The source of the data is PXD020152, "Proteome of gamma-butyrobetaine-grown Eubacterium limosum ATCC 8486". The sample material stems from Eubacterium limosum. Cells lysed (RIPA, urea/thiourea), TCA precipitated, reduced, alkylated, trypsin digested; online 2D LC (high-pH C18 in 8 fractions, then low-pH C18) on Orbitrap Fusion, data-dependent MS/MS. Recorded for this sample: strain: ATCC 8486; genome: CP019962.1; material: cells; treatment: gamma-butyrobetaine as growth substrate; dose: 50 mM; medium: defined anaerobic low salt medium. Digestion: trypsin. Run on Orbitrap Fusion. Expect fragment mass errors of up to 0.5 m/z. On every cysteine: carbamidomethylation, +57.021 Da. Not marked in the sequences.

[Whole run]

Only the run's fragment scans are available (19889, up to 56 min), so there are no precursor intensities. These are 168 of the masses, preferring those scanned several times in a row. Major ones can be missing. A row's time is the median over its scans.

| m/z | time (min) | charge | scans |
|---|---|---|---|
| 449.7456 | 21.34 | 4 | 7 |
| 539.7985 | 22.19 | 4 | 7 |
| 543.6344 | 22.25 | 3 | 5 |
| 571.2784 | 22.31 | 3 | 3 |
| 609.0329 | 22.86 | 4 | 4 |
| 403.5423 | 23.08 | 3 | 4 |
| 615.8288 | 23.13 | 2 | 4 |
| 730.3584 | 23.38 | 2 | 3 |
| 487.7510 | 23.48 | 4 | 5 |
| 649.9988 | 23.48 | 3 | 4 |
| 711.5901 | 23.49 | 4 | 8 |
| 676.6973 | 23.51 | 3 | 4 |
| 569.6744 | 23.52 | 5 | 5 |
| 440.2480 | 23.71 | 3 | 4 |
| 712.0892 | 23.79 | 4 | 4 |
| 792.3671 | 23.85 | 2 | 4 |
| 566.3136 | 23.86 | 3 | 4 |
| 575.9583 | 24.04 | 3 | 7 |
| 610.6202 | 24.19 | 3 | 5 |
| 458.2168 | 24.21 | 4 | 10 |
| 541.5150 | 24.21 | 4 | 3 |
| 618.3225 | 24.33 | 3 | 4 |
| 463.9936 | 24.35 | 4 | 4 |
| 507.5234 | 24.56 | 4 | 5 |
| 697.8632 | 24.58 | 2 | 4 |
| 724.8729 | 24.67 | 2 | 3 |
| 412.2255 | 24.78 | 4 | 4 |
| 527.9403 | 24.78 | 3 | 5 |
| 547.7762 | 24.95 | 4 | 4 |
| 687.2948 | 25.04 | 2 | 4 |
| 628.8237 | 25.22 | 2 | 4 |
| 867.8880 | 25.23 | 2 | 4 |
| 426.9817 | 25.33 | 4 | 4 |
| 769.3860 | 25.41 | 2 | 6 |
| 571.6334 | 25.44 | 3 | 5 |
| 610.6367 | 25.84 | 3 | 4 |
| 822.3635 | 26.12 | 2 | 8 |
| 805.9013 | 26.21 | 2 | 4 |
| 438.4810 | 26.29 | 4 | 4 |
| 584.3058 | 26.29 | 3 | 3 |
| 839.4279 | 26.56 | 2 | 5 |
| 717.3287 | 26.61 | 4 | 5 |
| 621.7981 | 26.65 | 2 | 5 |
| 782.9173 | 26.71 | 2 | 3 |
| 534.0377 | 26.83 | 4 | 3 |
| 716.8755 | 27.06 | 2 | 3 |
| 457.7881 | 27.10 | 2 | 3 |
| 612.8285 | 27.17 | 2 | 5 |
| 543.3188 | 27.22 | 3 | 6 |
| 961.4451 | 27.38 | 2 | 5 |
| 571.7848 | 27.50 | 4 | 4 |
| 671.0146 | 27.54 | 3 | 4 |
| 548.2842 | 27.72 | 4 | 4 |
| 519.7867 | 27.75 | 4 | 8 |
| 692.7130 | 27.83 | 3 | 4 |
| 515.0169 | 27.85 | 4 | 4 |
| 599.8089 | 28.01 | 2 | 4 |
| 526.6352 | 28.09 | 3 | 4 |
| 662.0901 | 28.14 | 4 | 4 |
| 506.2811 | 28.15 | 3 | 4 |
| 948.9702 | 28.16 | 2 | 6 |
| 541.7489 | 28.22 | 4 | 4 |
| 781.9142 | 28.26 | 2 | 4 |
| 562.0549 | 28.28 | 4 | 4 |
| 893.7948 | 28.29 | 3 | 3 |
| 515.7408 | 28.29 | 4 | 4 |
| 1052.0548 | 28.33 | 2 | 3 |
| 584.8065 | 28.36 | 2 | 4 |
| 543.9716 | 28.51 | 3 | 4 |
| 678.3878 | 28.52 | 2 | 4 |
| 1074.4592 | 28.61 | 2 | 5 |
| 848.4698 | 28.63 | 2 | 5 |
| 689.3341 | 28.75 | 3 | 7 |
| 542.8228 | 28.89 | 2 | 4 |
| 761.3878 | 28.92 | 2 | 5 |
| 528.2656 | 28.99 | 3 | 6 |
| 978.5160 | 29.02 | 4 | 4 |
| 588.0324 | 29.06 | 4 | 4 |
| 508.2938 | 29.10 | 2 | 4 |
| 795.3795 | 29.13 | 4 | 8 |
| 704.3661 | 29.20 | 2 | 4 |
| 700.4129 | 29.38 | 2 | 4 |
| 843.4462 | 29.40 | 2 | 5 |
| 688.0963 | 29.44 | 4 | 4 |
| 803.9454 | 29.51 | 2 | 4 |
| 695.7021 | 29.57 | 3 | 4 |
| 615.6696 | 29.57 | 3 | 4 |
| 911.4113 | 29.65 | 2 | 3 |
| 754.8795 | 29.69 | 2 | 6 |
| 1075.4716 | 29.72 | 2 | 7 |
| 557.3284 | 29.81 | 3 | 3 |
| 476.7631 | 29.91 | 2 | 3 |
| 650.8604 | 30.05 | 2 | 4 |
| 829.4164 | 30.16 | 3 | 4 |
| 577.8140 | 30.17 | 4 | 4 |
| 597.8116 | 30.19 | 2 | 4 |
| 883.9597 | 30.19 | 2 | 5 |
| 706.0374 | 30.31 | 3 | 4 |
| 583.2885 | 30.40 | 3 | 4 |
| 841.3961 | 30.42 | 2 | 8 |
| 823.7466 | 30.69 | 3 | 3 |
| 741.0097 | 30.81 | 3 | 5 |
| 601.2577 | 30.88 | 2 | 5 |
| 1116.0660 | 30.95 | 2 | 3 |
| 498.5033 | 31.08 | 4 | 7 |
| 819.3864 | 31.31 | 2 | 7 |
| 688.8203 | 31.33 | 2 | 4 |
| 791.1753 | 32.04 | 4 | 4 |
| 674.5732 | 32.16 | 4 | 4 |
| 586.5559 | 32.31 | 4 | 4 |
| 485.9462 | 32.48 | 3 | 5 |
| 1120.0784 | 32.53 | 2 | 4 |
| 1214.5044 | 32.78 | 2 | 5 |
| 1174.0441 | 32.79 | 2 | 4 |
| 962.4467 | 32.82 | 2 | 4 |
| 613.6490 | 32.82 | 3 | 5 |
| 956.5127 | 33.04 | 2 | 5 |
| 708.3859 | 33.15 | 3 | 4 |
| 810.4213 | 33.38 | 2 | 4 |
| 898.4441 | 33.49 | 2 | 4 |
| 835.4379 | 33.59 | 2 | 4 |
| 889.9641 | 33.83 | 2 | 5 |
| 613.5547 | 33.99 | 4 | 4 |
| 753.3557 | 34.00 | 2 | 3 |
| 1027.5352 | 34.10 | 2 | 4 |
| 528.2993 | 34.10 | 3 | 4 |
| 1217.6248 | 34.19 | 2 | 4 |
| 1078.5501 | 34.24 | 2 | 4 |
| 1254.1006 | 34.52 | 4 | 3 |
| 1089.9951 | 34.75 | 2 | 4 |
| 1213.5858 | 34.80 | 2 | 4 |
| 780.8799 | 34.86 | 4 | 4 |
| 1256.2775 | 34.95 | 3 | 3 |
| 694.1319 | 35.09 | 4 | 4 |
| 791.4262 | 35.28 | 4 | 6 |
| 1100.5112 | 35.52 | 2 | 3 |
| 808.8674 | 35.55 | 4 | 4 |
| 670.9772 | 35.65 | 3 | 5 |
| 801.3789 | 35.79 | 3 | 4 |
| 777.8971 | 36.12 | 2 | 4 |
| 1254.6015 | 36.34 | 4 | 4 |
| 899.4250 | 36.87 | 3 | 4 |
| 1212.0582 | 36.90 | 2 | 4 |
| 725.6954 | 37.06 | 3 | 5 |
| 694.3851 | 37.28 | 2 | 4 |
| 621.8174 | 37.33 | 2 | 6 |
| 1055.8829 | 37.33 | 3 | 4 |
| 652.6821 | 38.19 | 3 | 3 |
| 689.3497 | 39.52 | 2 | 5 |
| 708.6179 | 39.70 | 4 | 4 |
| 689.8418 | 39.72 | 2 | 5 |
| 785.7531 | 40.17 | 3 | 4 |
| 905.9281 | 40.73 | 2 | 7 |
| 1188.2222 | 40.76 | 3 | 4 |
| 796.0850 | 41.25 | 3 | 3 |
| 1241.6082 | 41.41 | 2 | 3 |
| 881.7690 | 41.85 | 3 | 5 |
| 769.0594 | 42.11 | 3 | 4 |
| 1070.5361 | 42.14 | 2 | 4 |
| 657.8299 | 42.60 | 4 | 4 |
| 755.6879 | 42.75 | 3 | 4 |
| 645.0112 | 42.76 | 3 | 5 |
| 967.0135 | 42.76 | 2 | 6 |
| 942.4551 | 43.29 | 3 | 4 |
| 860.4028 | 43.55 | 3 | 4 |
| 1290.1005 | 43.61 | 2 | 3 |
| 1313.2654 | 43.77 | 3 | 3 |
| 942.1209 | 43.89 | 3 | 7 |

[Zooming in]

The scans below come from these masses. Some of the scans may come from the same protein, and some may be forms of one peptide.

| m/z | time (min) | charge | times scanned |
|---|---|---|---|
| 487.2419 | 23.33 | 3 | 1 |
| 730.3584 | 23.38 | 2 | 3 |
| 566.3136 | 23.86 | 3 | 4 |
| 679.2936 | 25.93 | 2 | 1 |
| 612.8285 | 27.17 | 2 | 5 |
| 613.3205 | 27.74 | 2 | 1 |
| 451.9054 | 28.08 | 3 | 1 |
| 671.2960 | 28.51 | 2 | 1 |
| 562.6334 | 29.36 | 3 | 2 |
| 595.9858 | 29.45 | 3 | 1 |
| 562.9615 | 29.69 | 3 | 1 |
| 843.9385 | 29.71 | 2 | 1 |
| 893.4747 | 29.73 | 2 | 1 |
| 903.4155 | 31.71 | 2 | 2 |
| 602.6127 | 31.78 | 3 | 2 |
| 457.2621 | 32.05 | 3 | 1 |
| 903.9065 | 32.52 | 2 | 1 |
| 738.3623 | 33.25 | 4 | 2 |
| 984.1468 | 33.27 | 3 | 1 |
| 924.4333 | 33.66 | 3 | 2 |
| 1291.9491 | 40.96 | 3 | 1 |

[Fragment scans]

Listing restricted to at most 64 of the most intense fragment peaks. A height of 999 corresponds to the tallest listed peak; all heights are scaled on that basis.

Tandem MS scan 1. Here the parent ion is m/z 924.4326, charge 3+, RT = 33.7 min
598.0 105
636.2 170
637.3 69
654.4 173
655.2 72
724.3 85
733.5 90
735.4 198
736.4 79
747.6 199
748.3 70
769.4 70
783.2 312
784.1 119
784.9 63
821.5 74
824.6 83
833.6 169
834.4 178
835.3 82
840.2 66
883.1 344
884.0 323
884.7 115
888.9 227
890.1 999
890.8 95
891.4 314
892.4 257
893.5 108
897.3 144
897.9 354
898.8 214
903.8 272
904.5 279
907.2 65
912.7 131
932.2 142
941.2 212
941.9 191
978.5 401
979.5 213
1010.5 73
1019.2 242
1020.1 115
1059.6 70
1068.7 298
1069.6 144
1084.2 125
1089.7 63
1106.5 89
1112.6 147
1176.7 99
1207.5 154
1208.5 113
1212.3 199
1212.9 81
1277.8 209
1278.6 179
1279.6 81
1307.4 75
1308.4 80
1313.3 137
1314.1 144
Candidates:
* PGWVEHDPM(+15.99)EIWATQSGVVSEAMAK: near certain
Peaks accounted for:
y6: 636.2
y6 iso1: 637.3
b11++: 654.4
y7: 735.4
y7 iso1: 736.4
b12++: 747.6
b13++: 783.2
b7: 821.5
b14++: 833.6
y8: 834.4
y8 iso1: 835.3
y9: 891.4
b15++: 897.3
b16++: 941.2
y10: 978.5
y10 iso1: 979.5
b18++: 1019.2
b19-H2O++: 1059.6
b19++: 1068.7
y11: 1106.5
b21++: 1176.7
y12: 1207.5
y12 iso1: 1208.5
b22++: 1212.3
b23++: 1277.8
b11: 1307.4
b24++: 1313.3

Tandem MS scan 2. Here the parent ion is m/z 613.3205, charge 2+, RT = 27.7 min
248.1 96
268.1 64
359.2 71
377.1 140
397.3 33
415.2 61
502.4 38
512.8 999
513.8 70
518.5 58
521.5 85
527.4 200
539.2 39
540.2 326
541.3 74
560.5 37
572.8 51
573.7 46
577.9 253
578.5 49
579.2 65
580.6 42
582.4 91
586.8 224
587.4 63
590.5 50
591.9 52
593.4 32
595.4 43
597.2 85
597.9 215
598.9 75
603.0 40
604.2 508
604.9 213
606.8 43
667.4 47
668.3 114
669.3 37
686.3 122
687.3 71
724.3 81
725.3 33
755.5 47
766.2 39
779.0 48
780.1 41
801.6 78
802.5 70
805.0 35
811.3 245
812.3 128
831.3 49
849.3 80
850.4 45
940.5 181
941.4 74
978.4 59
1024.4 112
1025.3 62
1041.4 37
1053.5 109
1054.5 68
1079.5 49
Candidates:
* ATLESLAYQ(+0.98)TK: near certain
Peaks accounted for:
y2: 248.1
b3-H2O: 268.1
y3-H2O: 359.2
y3: 377.1
b4: 415.2
y9++: 527.4
y4: 540.2
y4 iso1: 541.3
y10++: 577.9
b6-H2O: 597.2
parent-H2O++: 604.2
b7-H2O: 668.3
b7-H2O iso1: 669.3
b7: 686.3
b7 iso1: 687.3
y6: 724.3
y6 iso1: 725.3
y7: 811.3
y7 iso1: 812.3
b8-H2O: 831.3
y8: 940.5
y8 iso1: 941.4
b9: 978.4
y9: 1053.5
y9 iso1: 1054.5
b10: 1079.5

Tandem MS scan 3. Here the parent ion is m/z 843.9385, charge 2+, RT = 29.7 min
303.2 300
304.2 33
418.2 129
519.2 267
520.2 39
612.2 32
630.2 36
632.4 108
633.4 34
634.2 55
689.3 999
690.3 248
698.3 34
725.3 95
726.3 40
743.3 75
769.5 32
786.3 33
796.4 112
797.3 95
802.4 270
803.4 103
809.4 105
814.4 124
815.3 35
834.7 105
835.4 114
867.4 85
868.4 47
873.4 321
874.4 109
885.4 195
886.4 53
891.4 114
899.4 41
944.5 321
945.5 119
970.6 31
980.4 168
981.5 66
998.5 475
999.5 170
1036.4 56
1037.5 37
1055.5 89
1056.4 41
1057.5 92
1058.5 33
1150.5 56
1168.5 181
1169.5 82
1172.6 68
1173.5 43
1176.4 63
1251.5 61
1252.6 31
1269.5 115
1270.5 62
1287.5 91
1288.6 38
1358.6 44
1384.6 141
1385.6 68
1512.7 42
Candidates:
* VGATADDIAAIGITN(+0.98)QR: likely
* VGATADDIAAIGITNQ(+0.98)R: long shot
The fragments leave the site open.
Peaks accounted for, taking the likeliest candidate:
y2: 303.2
y3: 418.2
y4: 519.2
y4 iso1: 520.2
b7-H2O: 612.2
b7: 630.2
y5: 632.4
y5 iso1: 633.4
y6: 689.3
y6 iso1: 690.3
b8-H2O: 725.3
b8: 743.3
b9-H2O: 796.4
y7: 802.4
y7 iso1: 803.4
b9: 814.4
b9 iso1: 815.3
parent-H2O++: 834.7
b10-H2O: 867.4
y8: 873.4
y8 iso1: 874.4
b10: 885.4
b10 iso1: 886.4
y9: 944.5
y9 iso1: 945.5
a11: 970.6
b11-H2O: 980.4
b11: 998.5
b11 iso1: 999.5
b12: 1055.5
b12 iso1: 1056.4
y10: 1057.5
y10 iso1: 1058.5
b13-H2O: 1150.5
b13: 1168.5
b13 iso1: 1169.5
y11: 1172.6
y11 iso1: 1173.5
b14-H2O: 1251.5
b14-H2O iso1: 1252.6
b14 or y12-H2O: 1269.5
y12: 1287.5
y12 iso1: 1288.6
y13: 1358.6
b15: 1384.6
b15 iso1: 1385.6
b16: 1512.7

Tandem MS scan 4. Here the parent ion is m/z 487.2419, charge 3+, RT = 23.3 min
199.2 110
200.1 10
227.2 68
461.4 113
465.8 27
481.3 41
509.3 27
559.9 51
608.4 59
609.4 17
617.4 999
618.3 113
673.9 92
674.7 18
Candidates:
* IIDTSPDSEHFAK: very likely
Peaks accounted for:
a2: 199.2
b2: 227.2
y8++: 465.8
parent-H2O+++: 481.3
y9++: 509.3
y10++: 559.9
y11-H2O++: 608.4
y11++: 617.4
y12++: 673.9

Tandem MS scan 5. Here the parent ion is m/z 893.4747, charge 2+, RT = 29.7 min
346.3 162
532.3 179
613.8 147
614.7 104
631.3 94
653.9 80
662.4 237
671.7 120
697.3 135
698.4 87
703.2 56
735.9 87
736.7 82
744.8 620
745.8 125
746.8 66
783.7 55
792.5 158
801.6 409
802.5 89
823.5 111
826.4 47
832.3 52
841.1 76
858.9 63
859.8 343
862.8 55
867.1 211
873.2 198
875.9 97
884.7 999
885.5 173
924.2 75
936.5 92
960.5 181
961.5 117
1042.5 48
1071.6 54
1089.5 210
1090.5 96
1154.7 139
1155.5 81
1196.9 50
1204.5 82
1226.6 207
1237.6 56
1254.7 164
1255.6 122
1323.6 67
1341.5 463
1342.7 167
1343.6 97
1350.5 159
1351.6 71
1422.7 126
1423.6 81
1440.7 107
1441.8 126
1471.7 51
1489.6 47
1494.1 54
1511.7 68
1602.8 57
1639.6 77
Candidates:
* AILFN(+0.98)HESEIVSVAQK: near certain
Peaks accounted for:
y3: 346.3
y5: 532.3
y11++: 613.8
y6: 631.3
y12-H2O++ or b12-H2O++: 662.4
b6: 697.3
y13++: 744.8
y14-H2O++: 792.5
y14++: 801.6
b7: 826.4
y8: 873.2
parent-H2O++: 884.7
y9: 960.5
y9 iso1: 961.5
b9: 1042.5
y10-H2O: 1071.6
y10: 1089.5
y10 iso1: 1090.5
y11: 1226.6
b11-NH3: 1237.6
b11: 1254.7
b11 iso1: 1255.6
y12: 1341.5
y12 iso1: 1342.7
b13-H2O: 1422.7
b13: 1440.7
y13-NH3: 1471.7
b14: 1511.7
b15: 1639.6

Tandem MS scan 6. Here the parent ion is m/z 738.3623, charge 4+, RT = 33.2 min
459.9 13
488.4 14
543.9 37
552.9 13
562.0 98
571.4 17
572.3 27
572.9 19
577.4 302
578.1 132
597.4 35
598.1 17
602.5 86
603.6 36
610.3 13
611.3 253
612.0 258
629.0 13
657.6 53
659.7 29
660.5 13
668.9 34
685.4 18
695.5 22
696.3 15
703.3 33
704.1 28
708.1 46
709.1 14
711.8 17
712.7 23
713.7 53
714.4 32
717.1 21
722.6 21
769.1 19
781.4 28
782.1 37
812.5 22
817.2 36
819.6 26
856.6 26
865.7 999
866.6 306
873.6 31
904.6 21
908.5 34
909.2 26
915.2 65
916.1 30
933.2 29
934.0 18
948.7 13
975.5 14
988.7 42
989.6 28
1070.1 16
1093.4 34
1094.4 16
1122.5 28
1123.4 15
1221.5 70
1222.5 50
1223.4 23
Candidates:
* KVPDTN(+0.98)GVYM(+15.99)VPAFTGLGAPHWDAYAR: very likely
Peaks accounted for:
b10++: 562.0
y16+++: 577.4
y5-NH3: 578.1
b11-H2O++: 602.5
b11++: 611.3
b8: 812.5
y15++: 817.2
b15++: 819.6
y16++: 865.7
b17++: 904.6
y17++: 915.2
b18++: 933.2
y18++: 988.7
b10: 1122.5
b10 iso1: 1123.4
b11: 1221.5
b11 iso1: 1222.5

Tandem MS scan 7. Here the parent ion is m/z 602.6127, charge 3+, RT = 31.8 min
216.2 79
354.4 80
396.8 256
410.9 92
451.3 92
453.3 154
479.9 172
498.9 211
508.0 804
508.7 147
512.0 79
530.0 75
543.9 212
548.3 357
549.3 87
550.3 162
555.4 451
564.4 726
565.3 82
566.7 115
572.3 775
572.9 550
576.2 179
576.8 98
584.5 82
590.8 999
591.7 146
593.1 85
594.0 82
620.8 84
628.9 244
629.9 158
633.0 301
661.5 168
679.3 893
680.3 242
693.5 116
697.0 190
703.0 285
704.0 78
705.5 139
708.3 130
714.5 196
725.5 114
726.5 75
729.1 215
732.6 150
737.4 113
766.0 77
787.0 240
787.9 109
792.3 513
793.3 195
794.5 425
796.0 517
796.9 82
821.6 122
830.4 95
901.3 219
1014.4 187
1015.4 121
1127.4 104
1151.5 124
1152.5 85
Candidates:
* NTYGTGCFLLMNTGEK: very likely
Peaks accounted for:
b2: 216.2
y7++: 396.8
b8++: 451.3
y8++: 453.3
b9-H2O++: 498.9
b9++: 508.0
y5: 548.3
y5 iso1: 549.3
b10-H2O++: 555.4
b10++: 564.4
b6-H2O: 576.2
b11-H2O++: 620.8
y6: 679.3
y6 iso1: 680.3
y13++: 714.5
b13++: 737.4
b14++: 766.0
y14-H2O++: 787.0
y7: 792.3
y7 iso1: 793.3
y14++: 796.0
b15++: 830.4
b8: 901.3
b9: 1014.4
b9 iso1: 1015.4
b10: 1127.4

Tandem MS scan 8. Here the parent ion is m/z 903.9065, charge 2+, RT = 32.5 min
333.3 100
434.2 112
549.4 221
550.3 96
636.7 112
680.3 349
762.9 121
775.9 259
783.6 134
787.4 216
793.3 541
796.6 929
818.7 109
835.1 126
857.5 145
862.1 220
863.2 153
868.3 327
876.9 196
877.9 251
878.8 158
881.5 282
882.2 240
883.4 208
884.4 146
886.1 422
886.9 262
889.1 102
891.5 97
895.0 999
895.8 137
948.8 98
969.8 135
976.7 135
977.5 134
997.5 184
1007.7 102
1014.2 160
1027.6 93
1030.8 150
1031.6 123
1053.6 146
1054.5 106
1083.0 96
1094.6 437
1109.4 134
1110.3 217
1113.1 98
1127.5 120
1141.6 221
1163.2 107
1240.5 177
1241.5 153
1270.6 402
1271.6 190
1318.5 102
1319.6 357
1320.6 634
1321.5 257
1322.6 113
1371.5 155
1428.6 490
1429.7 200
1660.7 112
Candidates:
* NTYGTGCFLLMN(+0.98)TGEK: near certain
Peaks accounted for:
y4: 434.2
y6: 680.3
y7: 793.3
y14++: 796.6
parent-H2O++: 895.0
y9: 1053.6
y9 iso1: 1054.5
b10-H2O: 1109.4
b10: 1127.5
b11-H2O: 1240.5
y11: 1270.6
y11 iso1: 1271.6
y12: 1371.5
y13: 1428.6
y13 iso1: 1429.7
b15: 1660.7

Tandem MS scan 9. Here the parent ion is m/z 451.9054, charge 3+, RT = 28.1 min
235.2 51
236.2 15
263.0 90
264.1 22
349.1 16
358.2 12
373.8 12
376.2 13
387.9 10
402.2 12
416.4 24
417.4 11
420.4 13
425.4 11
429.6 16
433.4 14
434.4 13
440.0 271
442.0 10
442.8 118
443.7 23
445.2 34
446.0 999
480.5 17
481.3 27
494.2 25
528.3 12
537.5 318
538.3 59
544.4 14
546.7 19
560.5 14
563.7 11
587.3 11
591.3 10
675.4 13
Candidates:
* YVLALDAGTTSSR: very likely
Peaks accounted for:
a2: 235.2
b2: 263.0
y9-H2O++: 445.2
parent-H2O+++: 446.0
b10-H2O++: 494.2

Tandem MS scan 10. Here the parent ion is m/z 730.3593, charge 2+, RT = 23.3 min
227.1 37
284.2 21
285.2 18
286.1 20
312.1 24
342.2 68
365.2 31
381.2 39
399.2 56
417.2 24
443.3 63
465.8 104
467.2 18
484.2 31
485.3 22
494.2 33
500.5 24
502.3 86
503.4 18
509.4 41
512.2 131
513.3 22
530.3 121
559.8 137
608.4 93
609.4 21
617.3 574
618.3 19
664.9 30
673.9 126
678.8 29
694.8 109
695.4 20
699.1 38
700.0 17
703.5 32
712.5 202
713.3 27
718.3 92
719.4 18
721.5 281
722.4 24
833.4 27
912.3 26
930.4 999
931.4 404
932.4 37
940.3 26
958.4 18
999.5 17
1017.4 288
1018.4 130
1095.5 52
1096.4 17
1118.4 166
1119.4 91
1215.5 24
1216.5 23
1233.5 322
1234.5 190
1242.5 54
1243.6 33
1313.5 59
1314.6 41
Same neutral mass as scan 4, in a different charge state and at about the same time. Recurring here: scan 4's b2, y8++, y9++, y10++, y11++ and y12++.
Candidates:
* IIDTSPDSEHFAK: near certain
Peaks accounted for:
b2: 227.1
b3: 342.2
y3: 365.2
y7++: 417.2
b4: 443.3
y8++: 465.8
y4-H2O: 484.2
y4 or a5: 502.3
y9++: 509.4
b5-H2O: 512.2
b5-H2O iso1: 513.3
b5: 530.3
y10++: 559.8
y11-H2O++: 608.4
y11++: 617.3
y12++: 673.9
y6: 718.3
y6 iso1: 719.4
parent-H2O++: 721.5
y7: 833.4
y8-H2O: 912.3
y8: 930.4
y8 iso1: 931.4
b9-H2O: 940.3
b9: 958.4
y9-H2O: 999.5
y9: 1017.4
y9 iso1: 1018.4
b10: 1095.5
b10 iso1: 1096.4
y10: 1118.4
y10 iso1: 1119.4
y11-H2O: 1215.5
y11: 1233.5
y11 iso1: 1234.5
b11: 1242.5
b11 iso1: 1243.6
b12: 1313.5
b12 iso1: 1314.6

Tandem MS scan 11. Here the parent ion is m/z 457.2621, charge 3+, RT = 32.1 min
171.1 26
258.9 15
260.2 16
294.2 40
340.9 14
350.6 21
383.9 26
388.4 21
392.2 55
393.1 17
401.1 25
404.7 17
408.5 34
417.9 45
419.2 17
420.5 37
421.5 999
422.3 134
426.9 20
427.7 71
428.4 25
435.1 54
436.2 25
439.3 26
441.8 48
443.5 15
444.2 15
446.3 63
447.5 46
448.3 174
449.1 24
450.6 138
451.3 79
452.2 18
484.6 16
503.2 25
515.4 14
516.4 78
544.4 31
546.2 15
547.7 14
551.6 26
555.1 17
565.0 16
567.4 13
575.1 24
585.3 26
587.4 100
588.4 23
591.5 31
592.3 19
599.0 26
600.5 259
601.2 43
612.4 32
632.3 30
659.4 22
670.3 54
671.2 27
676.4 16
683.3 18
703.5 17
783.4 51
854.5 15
Candidates:
* AVAELDALAQQIK: near certain
Peaks accounted for:
b2: 171.1
y3: 388.4
y4: 516.4
y5: 587.4
y5 iso1: 588.4
y11++: 600.5
b12++: 612.4
b7: 670.3
b7 iso1: 671.2
b8: 783.4

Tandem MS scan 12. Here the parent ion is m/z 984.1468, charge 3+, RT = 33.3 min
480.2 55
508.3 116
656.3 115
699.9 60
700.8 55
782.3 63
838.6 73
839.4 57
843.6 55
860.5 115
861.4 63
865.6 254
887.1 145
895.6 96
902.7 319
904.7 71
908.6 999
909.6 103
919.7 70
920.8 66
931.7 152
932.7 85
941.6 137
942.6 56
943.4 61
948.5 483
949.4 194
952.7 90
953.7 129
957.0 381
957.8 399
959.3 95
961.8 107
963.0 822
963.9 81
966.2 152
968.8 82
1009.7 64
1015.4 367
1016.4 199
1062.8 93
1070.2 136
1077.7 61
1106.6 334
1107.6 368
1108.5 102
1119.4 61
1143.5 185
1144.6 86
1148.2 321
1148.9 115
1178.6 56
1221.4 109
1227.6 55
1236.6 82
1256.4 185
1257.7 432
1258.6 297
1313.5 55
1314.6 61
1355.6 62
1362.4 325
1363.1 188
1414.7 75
The same neutral mass as scan 6, at another charge and at about the same time. Shared peaks include scan 6's b11, b17++ and y16++.
Candidates:
* KVPDTN(+0.98)GVYM(+15.99)VPAFTGLGAPHWDAYAR: very likely
Peaks accounted for:
y4: 480.2
y8++: 508.3
b6: 656.3
y16++: 865.6
b17-H2O++: 895.6
b25+++: 902.7
b17++: 904.7
y25+++: 908.6
y26+++: 941.6
b19++: 968.8
y8: 1015.4
y8 iso1: 1016.4
y19++: 1070.2
y20++: 1119.4
y10: 1143.5
y10 iso1: 1144.6
y21++: 1148.2
b22++: 1178.6
b11: 1221.4
b23++: 1236.6
y23++ or y11: 1256.4
y25++: 1362.4
y13: 1414.7

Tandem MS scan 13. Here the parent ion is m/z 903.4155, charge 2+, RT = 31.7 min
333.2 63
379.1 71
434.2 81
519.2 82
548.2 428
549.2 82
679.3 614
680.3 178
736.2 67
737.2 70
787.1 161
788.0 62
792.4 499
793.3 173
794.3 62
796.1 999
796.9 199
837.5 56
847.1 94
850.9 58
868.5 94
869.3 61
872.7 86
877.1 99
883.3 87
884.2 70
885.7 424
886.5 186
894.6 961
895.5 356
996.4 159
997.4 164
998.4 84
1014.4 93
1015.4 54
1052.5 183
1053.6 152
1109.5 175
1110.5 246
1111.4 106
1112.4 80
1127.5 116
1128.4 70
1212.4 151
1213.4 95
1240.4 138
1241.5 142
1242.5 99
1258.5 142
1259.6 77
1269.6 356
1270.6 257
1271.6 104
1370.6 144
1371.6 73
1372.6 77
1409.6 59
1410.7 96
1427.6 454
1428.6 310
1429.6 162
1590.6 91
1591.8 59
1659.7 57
The same neutral mass as scan 7, in a different charge state and at about the same time. Recurring here: that scan's b9, b10, y5, y6, y7 and y14++.
Candidates:
* NTYGTGCFLLMNTGEK: near certain
Peaks accounted for:
y3: 333.2
b3: 379.1
y4: 434.2
b5-H2O: 519.2
y5: 548.2
y5 iso1: 549.2
y6: 679.3
y6 iso1: 680.3
b7-H2O: 736.2
b7-NH3: 737.2
y7: 792.4
y7 iso1: 793.3
y14++: 796.1
y15-H2O++: 837.5
b8-H2O: 883.3
parent-H2O++: 894.6
b9-H2O: 996.4
b9-NH3: 997.4
b9-NH3 iso1: 998.4
b9: 1014.4
b9 iso1: 1015.4
y9: 1052.5
y9 iso1: 1053.6
b10-H2O: 1109.5
b10-NH3: 1110.5
b10-NH3 iso1: 1111.4
b10: 1127.5
b10 iso1: 1128.4
y10: 1212.4
y10 iso1: 1213.4
b11-H2O: 1240.4
b11-NH3: 1241.5
b11-NH3 iso1: 1242.5
b11: 1258.5
b11 iso1: 1259.6
y11: 1269.6
y11 iso1: 1270.6
y12: 1370.6
y12 iso1: 1371.6
b12: 1372.6
y13-H2O: 1409.6
y13-NH3: 1410.7
y13: 1427.6
y13 iso1: 1428.6
y14: 1590.6
y14 iso1: 1591.8
b15: 1659.7

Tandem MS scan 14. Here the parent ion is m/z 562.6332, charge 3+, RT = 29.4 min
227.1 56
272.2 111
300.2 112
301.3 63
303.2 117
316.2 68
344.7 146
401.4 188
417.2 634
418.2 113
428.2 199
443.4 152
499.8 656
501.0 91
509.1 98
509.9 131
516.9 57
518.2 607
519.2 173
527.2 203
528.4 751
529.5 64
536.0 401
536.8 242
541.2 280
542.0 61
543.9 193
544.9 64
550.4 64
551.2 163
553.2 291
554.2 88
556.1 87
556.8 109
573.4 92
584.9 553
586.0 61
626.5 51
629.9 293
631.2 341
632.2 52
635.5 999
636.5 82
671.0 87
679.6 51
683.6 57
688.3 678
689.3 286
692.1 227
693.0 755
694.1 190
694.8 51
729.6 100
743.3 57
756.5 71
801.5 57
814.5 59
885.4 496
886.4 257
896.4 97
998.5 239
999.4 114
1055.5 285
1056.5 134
Candidates:
* VGATADDIAAIGITNQR: near certain
Peaks accounted for:
y2: 303.2
y5++: 316.2
y6++: 344.7
y7++: 401.4
y3: 417.2
y3 iso1: 418.2
b10++: 443.4
b11++: 499.8
y4: 518.2
y4 iso1: 519.2
b12++: 528.4
parent-H2O+++: 556.8
b13++: 584.9
b14-H2O++: 626.5
y5: 631.2
y5 iso1: 632.2
b14++: 635.5
y13++: 679.6
y6: 688.3
y6 iso1: 689.3
b8: 743.3
y7: 801.5
b9: 814.5
b10: 885.4
b10 iso1: 886.4
b11: 998.5
b11 iso1: 999.4
b12: 1055.5

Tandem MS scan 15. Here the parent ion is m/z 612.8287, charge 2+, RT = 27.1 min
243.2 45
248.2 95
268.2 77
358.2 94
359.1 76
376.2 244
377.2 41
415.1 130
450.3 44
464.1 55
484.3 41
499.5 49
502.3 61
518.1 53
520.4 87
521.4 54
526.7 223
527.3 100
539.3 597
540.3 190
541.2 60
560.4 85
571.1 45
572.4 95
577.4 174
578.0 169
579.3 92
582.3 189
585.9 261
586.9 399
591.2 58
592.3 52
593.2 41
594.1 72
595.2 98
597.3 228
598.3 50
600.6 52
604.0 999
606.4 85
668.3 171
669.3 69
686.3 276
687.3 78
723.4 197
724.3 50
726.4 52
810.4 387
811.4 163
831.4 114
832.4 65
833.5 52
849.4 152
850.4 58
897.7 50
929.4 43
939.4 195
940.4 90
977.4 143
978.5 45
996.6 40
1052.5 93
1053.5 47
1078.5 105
Relative to scan 2, this peptide measures about 0.98 Da lighter. Recurring here: that scan's b4, b7 and y2.
Candidates:
* ATLESLAYQTK: near certain
Peaks accounted for:
y2: 248.2
b3-H2O: 268.2
y3-H2O: 358.2
y3: 376.2
y3 iso1: 377.2
b4: 415.1
b5-H2O: 484.3
b5: 502.3
y9++: 526.7
y4: 539.3
y4 iso1: 540.3
y10++: 577.4
b6-H2O: 597.3
b6-H2O iso1: 598.3
parent-H2O++: 604.0
b7-H2O: 668.3
b7-H2O iso1: 669.3
b7: 686.3
b7 iso1: 687.3
y6: 723.4
y6 iso1: 724.3
y7: 810.4
y7 iso1: 811.4
b8-H2O: 831.4
b8-H2O iso1: 832.4
b8: 849.4
b8 iso1: 850.4
y8: 939.4
y8 iso1: 940.4
b9: 977.4
b9 iso1: 978.5
y9: 1052.5
y9 iso1: 1053.5
b10: 1078.5

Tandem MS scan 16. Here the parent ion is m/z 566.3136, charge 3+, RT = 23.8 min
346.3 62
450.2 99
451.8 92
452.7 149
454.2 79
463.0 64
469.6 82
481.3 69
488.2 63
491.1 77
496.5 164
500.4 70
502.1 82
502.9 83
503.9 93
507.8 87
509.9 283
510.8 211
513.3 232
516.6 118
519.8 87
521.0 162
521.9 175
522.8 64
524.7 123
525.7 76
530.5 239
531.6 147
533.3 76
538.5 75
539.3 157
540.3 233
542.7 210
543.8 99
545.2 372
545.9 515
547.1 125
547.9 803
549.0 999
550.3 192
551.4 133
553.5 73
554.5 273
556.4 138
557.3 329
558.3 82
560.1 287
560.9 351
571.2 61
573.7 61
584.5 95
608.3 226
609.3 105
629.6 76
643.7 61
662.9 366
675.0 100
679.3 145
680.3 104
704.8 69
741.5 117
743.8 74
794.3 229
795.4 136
Candidates:
* SKKYVLALDAGTTSSR: near certain
Peaks accounted for:
y4: 450.2
y9++: 454.2
b9++: 509.9
y5-H2O: 533.3
b10++: 545.2
y6: 608.3
y6 iso1: 609.3
b13++: 675.0
y7: 679.3
y14++: 741.5
y8: 794.3
y8 iso1: 795.4

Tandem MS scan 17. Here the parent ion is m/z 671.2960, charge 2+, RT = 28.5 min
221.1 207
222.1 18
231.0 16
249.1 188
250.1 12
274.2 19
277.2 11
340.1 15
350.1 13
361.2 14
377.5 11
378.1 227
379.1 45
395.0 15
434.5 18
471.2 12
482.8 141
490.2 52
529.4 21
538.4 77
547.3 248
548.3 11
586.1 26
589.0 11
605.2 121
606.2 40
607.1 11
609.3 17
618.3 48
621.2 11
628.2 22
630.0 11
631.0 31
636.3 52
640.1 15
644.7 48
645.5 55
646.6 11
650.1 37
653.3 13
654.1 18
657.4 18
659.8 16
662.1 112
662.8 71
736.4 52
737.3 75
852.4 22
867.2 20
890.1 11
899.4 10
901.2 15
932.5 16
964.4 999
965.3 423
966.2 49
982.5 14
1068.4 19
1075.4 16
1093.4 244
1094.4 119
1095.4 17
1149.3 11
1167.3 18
Candidates:
* TFEPMMDSEVR: near certain
Peaks accounted for:
a2: 221.1
b2: 249.1
b3: 378.1
b3 iso1: 379.1
y8++: 482.8
y4: 490.2
y9-H2O++: 538.4
y9++: 547.3
y5: 605.2
b5: 606.2
b5 iso1: 607.1
parent-H2O++: 662.1
y6: 736.4
b6: 737.3
b7: 852.4
y7: 867.2
y8: 964.4
y8 iso1: 965.3
y9: 1093.4
y9 iso1: 1094.4

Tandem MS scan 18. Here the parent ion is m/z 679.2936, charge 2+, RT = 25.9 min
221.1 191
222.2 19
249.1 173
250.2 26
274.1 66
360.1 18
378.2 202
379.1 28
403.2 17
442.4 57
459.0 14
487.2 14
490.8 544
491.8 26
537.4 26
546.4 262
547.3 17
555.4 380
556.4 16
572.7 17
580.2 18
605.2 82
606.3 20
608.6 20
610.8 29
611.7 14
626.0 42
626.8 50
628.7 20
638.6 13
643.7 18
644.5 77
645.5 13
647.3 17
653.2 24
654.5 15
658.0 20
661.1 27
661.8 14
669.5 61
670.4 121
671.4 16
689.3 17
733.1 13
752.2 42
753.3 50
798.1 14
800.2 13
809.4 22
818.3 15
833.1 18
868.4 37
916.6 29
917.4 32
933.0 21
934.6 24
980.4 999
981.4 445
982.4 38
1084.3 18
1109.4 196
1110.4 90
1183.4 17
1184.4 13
Against scan 17, the neutral mass is about 16.00 Da heavier. Shared peaks include that scan's b2, b3 and y5. Moved by the same mass, divided by the ion's charge: scan 17's b6 to 753.3, b7 to 868.4, y6 to 752.2, y8 to 980.4, y8++ to 490.8.
Candidates:
* TFEPMM(+15.99)DSEVR: near certain
Peaks accounted for:
a2: 221.1
b2: 249.1
y2: 274.1
b3: 378.2
b3 iso1: 379.1
y3: 403.2
y7++: 442.4
y8++: 490.8
y9-H2O++: 546.4
y9++: 555.4
y5: 605.2
parent-H2O++: 670.4
y6: 752.2
b6: 753.3
b7: 868.4
y8: 980.4
y8 iso1: 981.4
b9: 1084.3
y9: 1109.4
y9 iso1: 1110.4
b10: 1183.4
b10 iso1: 1184.4

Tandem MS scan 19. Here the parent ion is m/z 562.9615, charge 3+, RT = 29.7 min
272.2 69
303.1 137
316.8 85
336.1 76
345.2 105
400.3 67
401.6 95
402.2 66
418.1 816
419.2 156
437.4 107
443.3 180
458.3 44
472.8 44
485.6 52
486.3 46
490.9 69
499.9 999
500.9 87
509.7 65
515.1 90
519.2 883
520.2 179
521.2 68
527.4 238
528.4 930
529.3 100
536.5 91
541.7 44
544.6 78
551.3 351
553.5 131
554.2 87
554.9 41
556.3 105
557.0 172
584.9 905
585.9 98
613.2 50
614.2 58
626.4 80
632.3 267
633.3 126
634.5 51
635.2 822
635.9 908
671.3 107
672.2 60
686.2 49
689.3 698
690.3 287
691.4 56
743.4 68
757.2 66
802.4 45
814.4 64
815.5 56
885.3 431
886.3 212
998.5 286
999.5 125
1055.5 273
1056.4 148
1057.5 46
Against scan 14, the neutral mass is about 0.98 Da heavier. The peaks in common include that scan's b11, b11++, b12, b12++, b13++, b14++, y2 and y6++.
Candidates:
* VGATADDIAAIGITN(+0.98)QR: very likely
* VGATADDIAAIGITNQ(+0.98)R: long shot
The fragments leave the site open.
Peaks accounted for, taking the likeliest candidate:
y2: 303.1
y5++: 316.8
y6++: 345.2
b5: 400.3
y3: 418.1
y3 iso1: 419.2
y8++: 437.4
b10++: 443.3
y9++: 472.8
b11++: 499.9
b6: 515.1
y4: 519.2
y4 iso1: 520.2
b12++: 528.4
parent-H2O+++: 557.0
b13++: 584.9
b14-H2O++: 626.4
y5: 632.3
y5 iso1: 633.3
b14++: 635.2
y6: 689.3
y6 iso1: 690.3
b8: 743.4
y7: 802.4
b9: 814.4
b10: 885.3
b10 iso1: 886.3
b11: 998.5
b11 iso1: 999.5
b12: 1055.5
b12 iso1: 1056.4

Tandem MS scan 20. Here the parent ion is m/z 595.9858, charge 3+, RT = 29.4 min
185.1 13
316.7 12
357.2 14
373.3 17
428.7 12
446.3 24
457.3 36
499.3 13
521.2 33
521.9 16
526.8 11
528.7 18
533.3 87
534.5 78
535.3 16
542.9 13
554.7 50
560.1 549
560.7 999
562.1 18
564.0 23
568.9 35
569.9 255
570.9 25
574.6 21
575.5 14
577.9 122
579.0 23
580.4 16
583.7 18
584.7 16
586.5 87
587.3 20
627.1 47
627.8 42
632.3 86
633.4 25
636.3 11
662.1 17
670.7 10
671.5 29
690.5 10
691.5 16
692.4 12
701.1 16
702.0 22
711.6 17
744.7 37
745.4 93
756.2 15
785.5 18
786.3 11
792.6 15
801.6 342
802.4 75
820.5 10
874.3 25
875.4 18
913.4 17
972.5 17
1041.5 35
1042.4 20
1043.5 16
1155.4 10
Candidates:
* AILFNHESEIVSVAQ(+0.98)K: very likely
Peaks accounted for:
y4: 446.3
b9++: 521.2
y5: 533.3
b10-H2O++: 568.9
b10++: 577.9
b11++: 627.8
y6: 632.3
y6 iso1: 633.4
y12++: 671.5
y13++: 744.7
y7: 745.4
y14++: 801.6
b9: 1041.5
b9 iso1: 1042.4

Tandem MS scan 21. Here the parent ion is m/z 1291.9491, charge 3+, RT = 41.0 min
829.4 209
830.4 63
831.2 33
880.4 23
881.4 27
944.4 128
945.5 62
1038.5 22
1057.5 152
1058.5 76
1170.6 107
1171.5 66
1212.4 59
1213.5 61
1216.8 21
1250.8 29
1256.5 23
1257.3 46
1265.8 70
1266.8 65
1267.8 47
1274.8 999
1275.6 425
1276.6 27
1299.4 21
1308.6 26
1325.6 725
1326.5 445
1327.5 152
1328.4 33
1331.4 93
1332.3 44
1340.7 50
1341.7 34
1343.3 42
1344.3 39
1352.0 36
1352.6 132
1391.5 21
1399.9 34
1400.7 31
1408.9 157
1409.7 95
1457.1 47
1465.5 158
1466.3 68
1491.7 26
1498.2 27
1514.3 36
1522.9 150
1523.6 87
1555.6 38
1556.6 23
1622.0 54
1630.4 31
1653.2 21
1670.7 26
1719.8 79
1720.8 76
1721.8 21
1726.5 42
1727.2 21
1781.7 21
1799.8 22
Candidates:
* RTASYADDFN(+0.98)AIPGFADYVQDNTGLILDPYFSSTK: toss-up
* RTASYADDFNAIPGFADYVQDNTGLILDPYFSSTK at M+1: long shot
* RTASYADDFNAIPGFADYVQ(+0.98)DNTGLILDPYFSSTK: long shot
* RTASYADDFNAIPGFADYVQDN(+0.98)TGLILDPYFSSTK: long shot
Peaks accounted for, taking the likeliest candidate:
y7: 829.4
y7 iso1: 830.4
b8: 880.4
y8: 944.4
y8 iso1: 945.5
b19++: 1038.5
y9: 1057.5
y9 iso1: 1058.5
y10: 1170.6
y10 iso1: 1171.5
b11: 1213.5
y23++: 1274.8
b12-H2O: 1308.6
y24++: 1331.4
y12: 1340.7
y12 iso1: 1341.7
b25++: 1352.6
b26++: 1408.9
b27++: 1465.5
b28++: 1522.9
b30++: 1653.2

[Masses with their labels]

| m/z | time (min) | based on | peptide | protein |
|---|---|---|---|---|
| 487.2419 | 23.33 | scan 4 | IIDTSPDSEHFAK | glpK |
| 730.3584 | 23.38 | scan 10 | IIDTSPDSEHFAK | glpK |
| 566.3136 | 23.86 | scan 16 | SKKYVLALDAGTTSSR | glpK |
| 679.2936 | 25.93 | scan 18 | TFEPMM(+15.99)DSEVR | glpK |
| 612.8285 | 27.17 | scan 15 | ATLESLAYQTK | glpK |
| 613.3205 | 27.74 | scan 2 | ATLESLAYQ(+0.98)TK | glpK |
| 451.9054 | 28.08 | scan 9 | YVLALDAGTTSSR | glpK |
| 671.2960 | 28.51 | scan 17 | TFEPMMDSEVR | glpK |
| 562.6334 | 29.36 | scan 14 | VGATADDIAAIGITNQR | glpK |
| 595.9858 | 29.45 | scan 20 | AILFNHESEIVSVAQ(+0.98)K | glpK |
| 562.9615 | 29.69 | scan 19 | VGATADDIAAIGITN(+0.98)QR (site uncertain) | glpK |
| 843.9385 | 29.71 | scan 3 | VGATADDIAAIGITN(+0.98)QR (site uncertain) | glpK |
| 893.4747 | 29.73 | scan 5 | AILFN(+0.98)HESEIVSVAQK | glpK |
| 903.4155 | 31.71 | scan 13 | NTYGTGCFLLMNTGEK | glpK |
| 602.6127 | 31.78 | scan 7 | NTYGTGCFLLMNTGEK | glpK |
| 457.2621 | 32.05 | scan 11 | AVAELDALAQQIK | Flavodoxin family protein (A0AAC9QRR6) |
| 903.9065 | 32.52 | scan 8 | NTYGTGCFLLMN(+0.98)TGEK | glpK |
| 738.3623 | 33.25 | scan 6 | KVPDTN(+0.98)GVYM(+15.99)VPAFTGLGAPHWDAYAR | glpK |
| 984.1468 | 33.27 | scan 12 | KVPDTN(+0.98)GVYM(+15.99)VPAFTGLGAPHWDAYAR | glpK |
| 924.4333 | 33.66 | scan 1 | PGWVEHDPM(+15.99)EIWATQSGVVSEAMAK | glpK |
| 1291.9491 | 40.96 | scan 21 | RTASYADDFN(+0.98)AIPGFADYVQDNTGLILDPYFSSTK (only a guess) | glpK, if the peptide is right |

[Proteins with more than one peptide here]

- Scans 1, 2, 3, 4, 5, 6, 7, 8, 9, 10, 12, 13, 14, 15, 16, 17, 18, 19 and 20: 10 peptides of Glycerol kinase (glpK, A0AAC9W3D5). These scans cover residues 2-33, 42-83, 261-276, 320-359, 377-387 and 467-477 of its 498 residues. Scan 21 may belong here too.